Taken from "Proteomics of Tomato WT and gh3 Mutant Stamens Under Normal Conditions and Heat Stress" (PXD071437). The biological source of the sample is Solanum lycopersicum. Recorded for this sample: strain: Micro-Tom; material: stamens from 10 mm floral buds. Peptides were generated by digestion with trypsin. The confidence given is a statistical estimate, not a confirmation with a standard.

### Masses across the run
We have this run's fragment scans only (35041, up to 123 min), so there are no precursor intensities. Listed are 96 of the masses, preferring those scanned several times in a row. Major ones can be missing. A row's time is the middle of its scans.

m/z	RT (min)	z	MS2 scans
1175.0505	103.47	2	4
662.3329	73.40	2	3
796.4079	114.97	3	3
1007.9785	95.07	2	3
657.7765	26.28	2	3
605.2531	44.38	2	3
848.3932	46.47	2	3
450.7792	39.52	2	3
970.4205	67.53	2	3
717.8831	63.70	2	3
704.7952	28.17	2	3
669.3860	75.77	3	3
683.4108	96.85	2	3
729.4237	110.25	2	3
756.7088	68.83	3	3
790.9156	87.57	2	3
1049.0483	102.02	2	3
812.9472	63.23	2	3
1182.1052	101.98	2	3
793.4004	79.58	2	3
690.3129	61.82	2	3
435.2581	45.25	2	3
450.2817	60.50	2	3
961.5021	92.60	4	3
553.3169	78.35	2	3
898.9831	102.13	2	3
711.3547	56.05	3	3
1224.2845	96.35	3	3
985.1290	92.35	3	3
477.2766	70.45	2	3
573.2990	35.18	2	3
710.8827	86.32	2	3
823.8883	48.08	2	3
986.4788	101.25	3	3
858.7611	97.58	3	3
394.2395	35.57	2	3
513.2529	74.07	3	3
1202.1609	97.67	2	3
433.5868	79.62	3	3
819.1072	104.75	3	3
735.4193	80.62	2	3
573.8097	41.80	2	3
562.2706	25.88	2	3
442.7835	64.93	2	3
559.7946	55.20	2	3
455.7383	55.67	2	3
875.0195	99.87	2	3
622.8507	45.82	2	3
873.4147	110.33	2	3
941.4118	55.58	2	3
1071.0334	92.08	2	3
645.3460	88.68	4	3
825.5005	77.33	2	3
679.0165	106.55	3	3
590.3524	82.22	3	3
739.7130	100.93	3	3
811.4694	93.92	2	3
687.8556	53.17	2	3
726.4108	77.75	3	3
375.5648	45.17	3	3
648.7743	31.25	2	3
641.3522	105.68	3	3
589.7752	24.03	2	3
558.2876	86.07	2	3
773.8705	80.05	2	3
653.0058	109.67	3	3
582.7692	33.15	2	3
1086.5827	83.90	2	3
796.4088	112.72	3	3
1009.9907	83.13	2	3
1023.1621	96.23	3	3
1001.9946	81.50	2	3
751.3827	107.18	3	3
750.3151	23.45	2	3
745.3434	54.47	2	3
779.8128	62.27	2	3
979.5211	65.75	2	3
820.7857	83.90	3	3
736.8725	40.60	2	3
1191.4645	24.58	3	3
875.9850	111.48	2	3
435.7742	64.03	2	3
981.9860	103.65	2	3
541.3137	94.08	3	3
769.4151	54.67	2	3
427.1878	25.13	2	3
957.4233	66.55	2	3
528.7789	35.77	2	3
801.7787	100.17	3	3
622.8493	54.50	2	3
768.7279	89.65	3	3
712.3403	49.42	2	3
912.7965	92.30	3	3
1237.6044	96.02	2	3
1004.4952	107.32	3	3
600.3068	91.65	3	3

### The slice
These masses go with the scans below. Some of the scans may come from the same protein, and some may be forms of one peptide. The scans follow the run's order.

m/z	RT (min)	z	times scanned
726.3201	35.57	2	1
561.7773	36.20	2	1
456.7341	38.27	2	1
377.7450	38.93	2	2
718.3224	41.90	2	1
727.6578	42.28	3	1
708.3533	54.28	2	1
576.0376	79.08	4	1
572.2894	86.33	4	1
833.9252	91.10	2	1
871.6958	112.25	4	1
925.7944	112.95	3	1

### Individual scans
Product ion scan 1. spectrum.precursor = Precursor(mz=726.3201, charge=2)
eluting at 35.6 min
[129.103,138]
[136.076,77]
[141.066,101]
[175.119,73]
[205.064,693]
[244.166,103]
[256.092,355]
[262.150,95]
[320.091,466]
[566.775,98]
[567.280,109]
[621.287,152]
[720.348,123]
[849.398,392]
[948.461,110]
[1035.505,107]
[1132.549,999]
Call: M(+15.99)GDPSVEVTEESR [99%]
Source protein: STI1 domain-containing protein (LOC101268416, A0A3Q7HV74)
Matched peaks: y1 +R = 175.119 | y2 +S = 262.150 | y5 +TEE = 621.287 | y6 +V = 720.348 | y7 +E = 849.398 | y8 +V = 948.461 | y9 +S = 1035.505 | y10 +P = 1132.549 | y10²⁺ = 566.775 | b2 +M(+15.99)G = 205.064 | b3 +D = 320.091 | b2-CH4SO = 141.066 | b3-CH4SO = 256.092 | y10²⁺ isotope = 567.280

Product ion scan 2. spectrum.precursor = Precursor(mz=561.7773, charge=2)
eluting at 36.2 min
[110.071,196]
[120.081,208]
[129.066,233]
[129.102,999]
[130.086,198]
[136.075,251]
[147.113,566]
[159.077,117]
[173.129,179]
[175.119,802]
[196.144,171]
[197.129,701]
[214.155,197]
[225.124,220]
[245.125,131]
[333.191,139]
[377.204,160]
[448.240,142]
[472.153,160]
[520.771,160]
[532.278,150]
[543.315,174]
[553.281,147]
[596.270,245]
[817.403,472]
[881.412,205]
Call: not identified

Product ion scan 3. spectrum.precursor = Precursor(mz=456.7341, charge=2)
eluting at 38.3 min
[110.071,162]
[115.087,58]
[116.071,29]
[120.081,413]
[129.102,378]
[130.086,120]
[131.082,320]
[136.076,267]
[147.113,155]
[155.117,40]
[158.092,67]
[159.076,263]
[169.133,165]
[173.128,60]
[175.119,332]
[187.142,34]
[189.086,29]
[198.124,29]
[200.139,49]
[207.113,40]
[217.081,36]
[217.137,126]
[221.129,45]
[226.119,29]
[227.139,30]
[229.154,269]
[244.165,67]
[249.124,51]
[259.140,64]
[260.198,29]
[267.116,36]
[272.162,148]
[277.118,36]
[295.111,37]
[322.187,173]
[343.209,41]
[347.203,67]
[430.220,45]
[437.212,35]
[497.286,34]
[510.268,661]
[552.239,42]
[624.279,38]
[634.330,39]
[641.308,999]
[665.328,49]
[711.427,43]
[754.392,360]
Call: SAIMYATR [99%]
Source protein: STI1 domain-containing protein (LOC101268416, A0A3Q7HV74)
Matched peaks: y1 +R = 175.119 | y3 +AT = 347.203 | y4 +Y = 510.268 | y5 +M = 641.308 | y6 +I = 754.392 | b2 +SA = 159.076 | b3 +I = 272.162 | y1-NH3 = 158.092 | y2-NH3 = 259.140 | y5-NH3 = 624.279 | a2 = 131.082 | a3 = 244.165 | int. MY-CO = 267.116 | int. MY = 295.111 | imm(Y) = 136.076

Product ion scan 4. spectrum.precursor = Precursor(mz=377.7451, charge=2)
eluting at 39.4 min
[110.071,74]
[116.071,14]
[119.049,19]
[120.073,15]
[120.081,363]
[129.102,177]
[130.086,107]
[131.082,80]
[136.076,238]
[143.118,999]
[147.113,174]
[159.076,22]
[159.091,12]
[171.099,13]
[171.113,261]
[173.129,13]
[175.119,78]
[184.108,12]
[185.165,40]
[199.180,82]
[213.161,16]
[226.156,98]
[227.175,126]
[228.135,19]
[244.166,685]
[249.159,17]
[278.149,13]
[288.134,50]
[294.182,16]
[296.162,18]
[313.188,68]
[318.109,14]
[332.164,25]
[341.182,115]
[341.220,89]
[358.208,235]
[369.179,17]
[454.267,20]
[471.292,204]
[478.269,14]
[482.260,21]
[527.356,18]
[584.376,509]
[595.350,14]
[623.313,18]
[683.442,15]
Call: AVLLNPK [99%]
Source protein: STI1 domain-containing protein (LOC101268416, A0A3Q7HV74)
Matched peaks: y1 +K = 147.113 | y2 +P = 244.166 | y3 +N = 358.208 | y4 +L = 471.292 | y5 +L = 584.376 | y6 +V = 683.442 | b2 +AV = 171.113 | y1-H2O = 129.102 | y1-NH3 = 130.086 | y2-H2O = 226.156 | y3-NH3 = 341.182 | y4-NH3 = 454.267 | a2 = 143.118 | int. VL-CO = 185.165 | int. LL-CO = 199.180 | int. VL = 213.161 | int. LL = 227.175 | int. LN = 228.135 | int. LLN = 341.220

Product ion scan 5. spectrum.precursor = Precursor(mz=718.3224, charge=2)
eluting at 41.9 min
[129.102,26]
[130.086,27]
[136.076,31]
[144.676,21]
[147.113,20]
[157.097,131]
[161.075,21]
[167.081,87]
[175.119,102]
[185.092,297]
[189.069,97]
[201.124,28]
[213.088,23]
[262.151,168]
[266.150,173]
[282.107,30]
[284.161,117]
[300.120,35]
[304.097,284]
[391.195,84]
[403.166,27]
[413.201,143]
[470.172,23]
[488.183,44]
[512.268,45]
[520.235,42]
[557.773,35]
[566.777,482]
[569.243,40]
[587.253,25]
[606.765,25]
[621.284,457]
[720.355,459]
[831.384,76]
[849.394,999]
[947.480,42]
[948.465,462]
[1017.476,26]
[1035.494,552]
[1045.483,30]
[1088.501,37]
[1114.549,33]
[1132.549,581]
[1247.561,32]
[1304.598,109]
Against scan 1, this peptide measures about 16.00 Da lighter. Shared peaks include that scan's y2, y5, y6, y7, y8, y9, y10 and y10²⁺. Shifted by that mass: scan 1's b2 to 189.069, b3 to 304.097.
Call: MGDPSVEVTEESR [99%]
Source protein: STI1 domain-containing protein (LOC101268416, A0A3Q7HV74)
Matched peaks: y1 +R = 175.119 | y2 +S = 262.151 | y3 +E = 391.195 | y4 +E = 520.235 | y5 +T = 621.284 | y6 +V = 720.355 | y7 +E = 849.394 | y8 +V = 948.465 | y9 +S = 1035.494 | y10 +P = 1132.549 | y10²⁺ = 566.777 | y11 +D = 1247.561 | y12 +G = 1304.598 | b2 +MG = 189.069 | b3 +D = 304.097 | b5 +PS = 488.183 | b6 +V = 587.253 | y7-H2O = 831.384 | y9-H2O = 1017.476 | y10-H2O = 1114.549 | y10-H2O²⁺ = 557.773 | b5-H2O = 470.172 | b6-H2O = 569.243 | a2 = 161.075 | int. PS-CO = 157.097 | int. PS-H2O = 167.081 | int. PS = 185.092 | int. VT = 201.124 | int. DP = 213.088 | int. PSV-H2O = 266.150 | int. DPS-H2O = 282.107 | int. PSV = 284.161 | int. DPS = 300.120 | int. PSVE = 413.201

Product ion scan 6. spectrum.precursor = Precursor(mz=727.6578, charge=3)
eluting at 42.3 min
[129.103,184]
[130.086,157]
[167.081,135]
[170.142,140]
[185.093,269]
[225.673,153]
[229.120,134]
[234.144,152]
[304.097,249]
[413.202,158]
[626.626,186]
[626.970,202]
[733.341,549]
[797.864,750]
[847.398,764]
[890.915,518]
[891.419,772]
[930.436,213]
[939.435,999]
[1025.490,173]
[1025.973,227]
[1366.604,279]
Compared with scan 5, the neutral mass is about 745.32 Da heavier. Recurring here: that scan's b3. Moved by the same mass, divided by the ion's charge: scan 5's y5 to 1366.604 (y12 here), y10²⁺ to 939.435 (y17²⁺ here).
Call: MGDPSVEVTEESRDASQESK [90%]
Source protein: STI1 domain-containing protein (LOC101268416, A0A3Q7HV74)
Matched peaks: y2 +SK = 234.144 | y12 = 1366.604 | y13²⁺ +V = 733.341 | y14²⁺ +E = 797.864 | y15²⁺ +V = 847.398 | y16²⁺ +S = 890.915 | y17²⁺ +P = 939.435 | y17³⁺ = 626.626 | b3 +MGD = 304.097 | y1-H2O = 129.103 | y1-NH3 = 130.086 | y17-H2O²⁺ = 930.436 | int. PS-H2O = 167.081 | int. PS = 185.093 | int. VE = 229.120 | int. PSVE = 413.202 | y16²⁺ isotope = 891.419

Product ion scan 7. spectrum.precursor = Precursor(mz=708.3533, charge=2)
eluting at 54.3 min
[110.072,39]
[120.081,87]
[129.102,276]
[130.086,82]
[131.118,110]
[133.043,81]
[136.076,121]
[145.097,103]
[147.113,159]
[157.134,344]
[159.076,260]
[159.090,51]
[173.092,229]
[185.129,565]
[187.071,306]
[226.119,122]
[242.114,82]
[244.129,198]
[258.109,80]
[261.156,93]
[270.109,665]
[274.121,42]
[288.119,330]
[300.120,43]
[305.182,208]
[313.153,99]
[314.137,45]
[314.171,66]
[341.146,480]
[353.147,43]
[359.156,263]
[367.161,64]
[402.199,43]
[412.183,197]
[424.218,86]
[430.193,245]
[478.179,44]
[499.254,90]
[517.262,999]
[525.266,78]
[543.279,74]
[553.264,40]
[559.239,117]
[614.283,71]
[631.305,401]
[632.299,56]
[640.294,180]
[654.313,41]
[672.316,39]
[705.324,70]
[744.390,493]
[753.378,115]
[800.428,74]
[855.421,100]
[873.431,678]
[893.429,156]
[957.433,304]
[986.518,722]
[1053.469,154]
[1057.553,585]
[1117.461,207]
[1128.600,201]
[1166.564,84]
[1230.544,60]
Call: DATAALELNPDSAK [99%]
Source protein: STI1 domain-containing protein (LOC101268416, A0A3Q7HV74)
Matched peaks: y1 +K = 147.113 | y3 +SA = 305.182 | y5 +PD = 517.262 | y6 +N = 631.305 | y7 +L = 744.390 | y8 +E = 873.431 | y9 +L = 986.518 | y10 +A = 1057.553 | y11 +A = 1128.600 | b2 +DA = 187.071 | b3 +T = 288.119 | b4 +A = 359.156 | b5 +A = 430.193 | b6 +L = 543.279 | b7 +E = 672.316 | y1-H2O = 129.102 | y1-NH3 = 130.086 | y4-H2O = 402.199 | y5-H2O = 499.254 | y6-NH3 = 614.283 | y8-H2O = 855.421 | b3-H2O = 270.109 | b4-H2O = 341.146 | b5-H2O = 412.183 | b6-H2O = 525.266 | b7-H2O = 654.313 | a2 = 159.076 | int. AT-CO = 145.097 | int. AL-CO = 157.134 | int. AT = 173.092 | int. AL = 185.129 | int. ATA-H2O = 226.119 | int. ATA = 244.129 | int. PDS = 300.120 | int. ALE = 314.171

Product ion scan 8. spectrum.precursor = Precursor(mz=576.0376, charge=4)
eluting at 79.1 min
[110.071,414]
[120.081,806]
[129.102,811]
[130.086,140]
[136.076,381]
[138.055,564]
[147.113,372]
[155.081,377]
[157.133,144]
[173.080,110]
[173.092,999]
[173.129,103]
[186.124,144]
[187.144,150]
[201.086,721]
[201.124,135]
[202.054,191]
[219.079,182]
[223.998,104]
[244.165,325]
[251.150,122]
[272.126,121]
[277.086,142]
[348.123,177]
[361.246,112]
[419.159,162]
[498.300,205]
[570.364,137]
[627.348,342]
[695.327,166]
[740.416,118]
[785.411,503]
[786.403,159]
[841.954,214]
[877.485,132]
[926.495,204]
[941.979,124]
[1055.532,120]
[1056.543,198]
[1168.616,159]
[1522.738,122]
Call: AEAM(+15.99)EAISEGKLEDAIEHLTK [99%]
Source protein: STI1 domain-containing protein (LOC101268416, A0A3Q7HV74)
Matched peaks: y1 +K = 147.113 | y3 +LT = 361.246 | y4 +H = 498.300 | y5 +E = 627.348 | y6 +I = 740.416 | y8 +DA = 926.495 | y9 +E = 1055.532 | y10 +L = 1168.616 | y14²⁺ = 785.411 | y15²⁺ +I = 841.954 | y16²⁺ +A = 877.485 | y17²⁺ +E = 941.979 | b2 +AE = 201.086 | b3 +A = 272.126 | b4 +M(+15.99) = 419.159 | y1-H2O = 129.102 | y1-NH3 = 130.086 | a2 = 173.092 | int. IS-CO = 173.129 | int. GK = 186.124 | int. IS = 201.124 | int. AM(+15.99) = 219.079 | int. HL = 251.150 | int. M(+15.99)E = 277.086 | int. EAM(+15.99) = 348.123 | imm(H) = 110.071

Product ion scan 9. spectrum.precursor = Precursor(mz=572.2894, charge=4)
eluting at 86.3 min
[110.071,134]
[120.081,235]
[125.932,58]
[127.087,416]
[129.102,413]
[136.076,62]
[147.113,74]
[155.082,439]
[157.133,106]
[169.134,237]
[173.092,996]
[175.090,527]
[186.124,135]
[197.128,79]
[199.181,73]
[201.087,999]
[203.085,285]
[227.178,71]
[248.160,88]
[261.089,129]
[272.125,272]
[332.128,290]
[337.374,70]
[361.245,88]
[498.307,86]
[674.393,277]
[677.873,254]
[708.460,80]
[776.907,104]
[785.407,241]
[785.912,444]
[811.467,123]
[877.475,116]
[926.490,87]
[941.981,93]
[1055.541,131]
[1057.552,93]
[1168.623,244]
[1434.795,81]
Call: AEAMEAISEGKLEDAIEHLTK as its M+1 isotope [99%]
Source protein: STI1 domain-containing protein (LOC101268416, A0A3Q7HV74)
Matched peaks: y1 +K = 147.113 | y2 +T = 248.160 | y3 +L = 361.245 | y4 +H = 498.307 | y7 +AIE = 811.467 | y8 +D = 926.490 | y9 +E = 1055.541 | y10 +L = 1168.623 | y14²⁺ = 785.407 | y16²⁺ +AI = 877.475 | y17²⁺ +E = 941.981 | b2 +AE = 201.087 | b3 +A = 272.125 | y1-H2O = 129.102 | y14-NH3²⁺ = 776.907 | a2 = 173.092 | int. AM-CO = 175.090 | int. GK = 186.124 | int. AM = 203.085 | int. ME = 261.089 | int. EAM = 332.128 | imm(H) = 110.071 | y14²⁺ isotope = 785.912

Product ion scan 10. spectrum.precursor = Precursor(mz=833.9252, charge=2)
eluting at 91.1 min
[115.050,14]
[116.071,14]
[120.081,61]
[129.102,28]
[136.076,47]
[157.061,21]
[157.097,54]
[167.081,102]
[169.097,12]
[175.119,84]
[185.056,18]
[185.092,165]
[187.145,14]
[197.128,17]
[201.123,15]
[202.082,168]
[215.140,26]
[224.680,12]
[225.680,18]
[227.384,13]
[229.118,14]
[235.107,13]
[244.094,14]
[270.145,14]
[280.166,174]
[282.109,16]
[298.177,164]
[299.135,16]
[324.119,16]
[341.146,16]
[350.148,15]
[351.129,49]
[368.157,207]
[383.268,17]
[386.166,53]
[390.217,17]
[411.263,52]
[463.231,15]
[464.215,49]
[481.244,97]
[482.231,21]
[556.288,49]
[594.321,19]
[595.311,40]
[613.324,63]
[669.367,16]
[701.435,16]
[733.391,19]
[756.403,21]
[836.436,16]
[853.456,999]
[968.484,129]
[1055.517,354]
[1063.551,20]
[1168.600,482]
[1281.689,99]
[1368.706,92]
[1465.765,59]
Call: SNPSILSDPSLSFFR [99%]
Source protein: STI1 domain-containing protein (LOC101268416, A0A3Q7HV74)
Matched peaks: y1 +R = 175.119 | y4 +SFF = 556.288 | y5 +L = 669.367 | y6 +S = 756.403 | y7 +P = 853.456 | y8 +D = 968.484 | y9 +S = 1055.517 | y10 +L = 1168.600 | y11 +I = 1281.689 | y12 +S = 1368.706 | y13 +P = 1465.765 | y13²⁺ = 733.391 | b2 +SN = 202.082 | b3 +P = 299.135 | b4 +S = 386.166 | y7-NH3 = 836.436 | b2-NH3 = 185.056 | b3-NH3 = 282.109 | b4-H2O = 368.157 | b5-H2O = 481.244 | b5-NH3 = 482.231 | b6-H2O = 594.321 | b6-NH3 = 595.311 | int. PS-CO = 157.097 | int. PS-H2O = 167.081 | int. PS = 185.092 | int. SI = 201.123 | int. SF = 235.107 | int. PSI-H2O = 280.166 | int. PSI = 298.177 | int. PSIL = 411.263 | imm(F) = 120.081

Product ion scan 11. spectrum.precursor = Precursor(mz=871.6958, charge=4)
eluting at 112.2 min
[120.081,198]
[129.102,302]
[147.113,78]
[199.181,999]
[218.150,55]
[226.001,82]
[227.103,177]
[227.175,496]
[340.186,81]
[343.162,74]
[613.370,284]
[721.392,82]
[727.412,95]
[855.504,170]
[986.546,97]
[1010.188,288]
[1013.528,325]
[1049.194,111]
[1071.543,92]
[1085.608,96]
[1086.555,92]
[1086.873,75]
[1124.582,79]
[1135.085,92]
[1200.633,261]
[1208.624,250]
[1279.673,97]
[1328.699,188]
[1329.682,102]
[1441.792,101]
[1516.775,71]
Call: ILNDPELMAAFKDPDVMAALQDVMKNPANLAK [99%]
Source protein: STI1 domain-containing protein (LOC101268416, A0A3Q7HV74)
Matched peaks: y1 +K = 147.113 | y2 +A = 218.150 | y6 = 613.370 | y7 +N = 727.412 | y8 +K = 855.504 | y9 +M = 986.546 | y10 +V = 1085.608 | y11 +D = 1200.633 | y12 +Q = 1328.699 | y13 +L = 1441.792 | y13²⁺ = 721.392 | y19²⁺ = 1013.528 | y21²⁺ +KD = 1135.085 | y22²⁺ +F = 1208.624 | y24²⁺ +AA = 1279.673 | y28³⁺ = 1010.188 | y30³⁺ +ND = 1086.555 | b2 +IL = 227.175 | y1-H2O = 129.102 | a2 = 199.181 | int. PE = 227.103 | int. PEL = 340.186 | int. LND = 343.162 | imm(F) = 120.081

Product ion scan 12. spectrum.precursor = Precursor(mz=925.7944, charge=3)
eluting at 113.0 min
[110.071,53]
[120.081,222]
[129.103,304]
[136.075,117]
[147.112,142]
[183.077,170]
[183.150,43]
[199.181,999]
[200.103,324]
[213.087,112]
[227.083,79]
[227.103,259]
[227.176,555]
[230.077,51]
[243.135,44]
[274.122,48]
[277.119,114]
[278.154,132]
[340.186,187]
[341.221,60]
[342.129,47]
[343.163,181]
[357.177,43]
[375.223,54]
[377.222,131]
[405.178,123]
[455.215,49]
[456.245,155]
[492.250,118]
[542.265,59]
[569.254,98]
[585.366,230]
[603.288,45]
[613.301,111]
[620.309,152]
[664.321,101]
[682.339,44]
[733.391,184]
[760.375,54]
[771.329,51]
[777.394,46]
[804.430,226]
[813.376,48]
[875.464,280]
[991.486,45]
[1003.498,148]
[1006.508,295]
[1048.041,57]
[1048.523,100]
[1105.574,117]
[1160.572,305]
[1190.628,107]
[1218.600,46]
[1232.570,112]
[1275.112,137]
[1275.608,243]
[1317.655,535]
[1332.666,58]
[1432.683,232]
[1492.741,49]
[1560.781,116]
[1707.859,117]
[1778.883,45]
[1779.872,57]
Relative to scan 11, the neutral mass is about 708.39 Da lighter. Recurring here: that scan's b2 and y1. Moved by the same mass: scan 11's y9 to 278.154 (y2 here), y10 to 377.222 (y3 here), y11 to 492.250 (y4 here), y12 to 620.309 (y5 here), y13 to 733.391 (y6 here).
Call: ILNDPELMAAFKDPDVMAALQDVMK [99%]
Source protein: STI1 domain-containing protein (LOC101268416, A0A3Q7HV74)
Matched peaks: y1 +K = 147.112 | y2 +M = 278.154 | y3 +V = 377.222 | y4 +D = 492.250 | y5 +Q = 620.309 | y6 +L = 733.391 | y7 +A = 804.430 | y8 +A = 875.464 | y9 +M = 1006.508 | y10 +V = 1105.574 | y12 +PD = 1317.655 | y13 +D = 1432.683 | y14 +K = 1560.781 | y15 +F = 1707.859 | y16 +A = 1778.883 | y21²⁺ = 1160.572 | y23²⁺ +ND = 1275.112 | b2 +IL = 227.176 | b3 +N = 341.221 | b4 +D = 456.245 | b6 +PE = 682.339 | y1-H2O = 129.103 | y5-NH3 = 603.288 | a2 = 199.181 | int. DP = 213.087 | int. PE = 227.103 | int. ND = 230.077 | int. EL = 243.135 | int. MAA = 274.122 | int. PEL = 340.186 | int. DPE = 342.129 | int. LND = 343.163 | int. LQD = 357.177 | int. DPEL = 455.215 | int. PELMA = 542.265 | int. PELMAA = 613.301 | imm(F) = 120.081 | y23²⁺ isotope = 1275.608 | y16 isotope = 1779.872

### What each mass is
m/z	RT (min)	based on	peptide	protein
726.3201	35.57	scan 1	M(+15.99)GDPSVEVTEESR	STI1 domain-containing protein (A0A3Q7HV74)
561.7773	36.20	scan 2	unknown	-
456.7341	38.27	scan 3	SAIMYATR	STI1 domain-containing protein (A0A3Q7HV74)
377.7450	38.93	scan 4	AVLLNPK	STI1 domain-containing protein (A0A3Q7HV74)
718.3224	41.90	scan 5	MGDPSVEVTEESR	STI1 domain-containing protein (A0A3Q7HV74)
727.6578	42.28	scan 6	MGDPSVEVTEESRDASQESK	STI1 domain-containing protein (A0A3Q7HV74)
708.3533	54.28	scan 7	DATAALELNPDSAK	STI1 domain-containing protein (A0A3Q7HV74)
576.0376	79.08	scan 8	AEAM(+15.99)EAISEGKLEDAIEHLTK	STI1 domain-containing protein (A0A3Q7HV74)
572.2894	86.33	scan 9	AEAMEAISEGKLEDAIEHLTK as its M+1 isotope	STI1 domain-containing protein (A0A3Q7HV74)
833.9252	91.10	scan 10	SNPSILSDPSLSFFR	STI1 domain-containing protein (A0A3Q7HV74)
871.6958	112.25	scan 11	ILNDPELMAAFKDPDVMAALQDVMKNPANLAK	STI1 domain-containing protein (A0A3Q7HV74)
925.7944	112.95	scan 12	ILNDPELMAAFKDPDVMAALQDVMK	STI1 domain-containing protein (A0A3Q7HV74)

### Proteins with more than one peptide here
- Scans 1, 3, 4, 5, 6, 7, 8, 9, 10, 11 and 12: 9 peptides of STI1 domain-containing protein (LOC101268416, A0A3Q7HV74). These scans cover residues 18-32, 110-165, 181-194 and 369-400 of its 422 residues.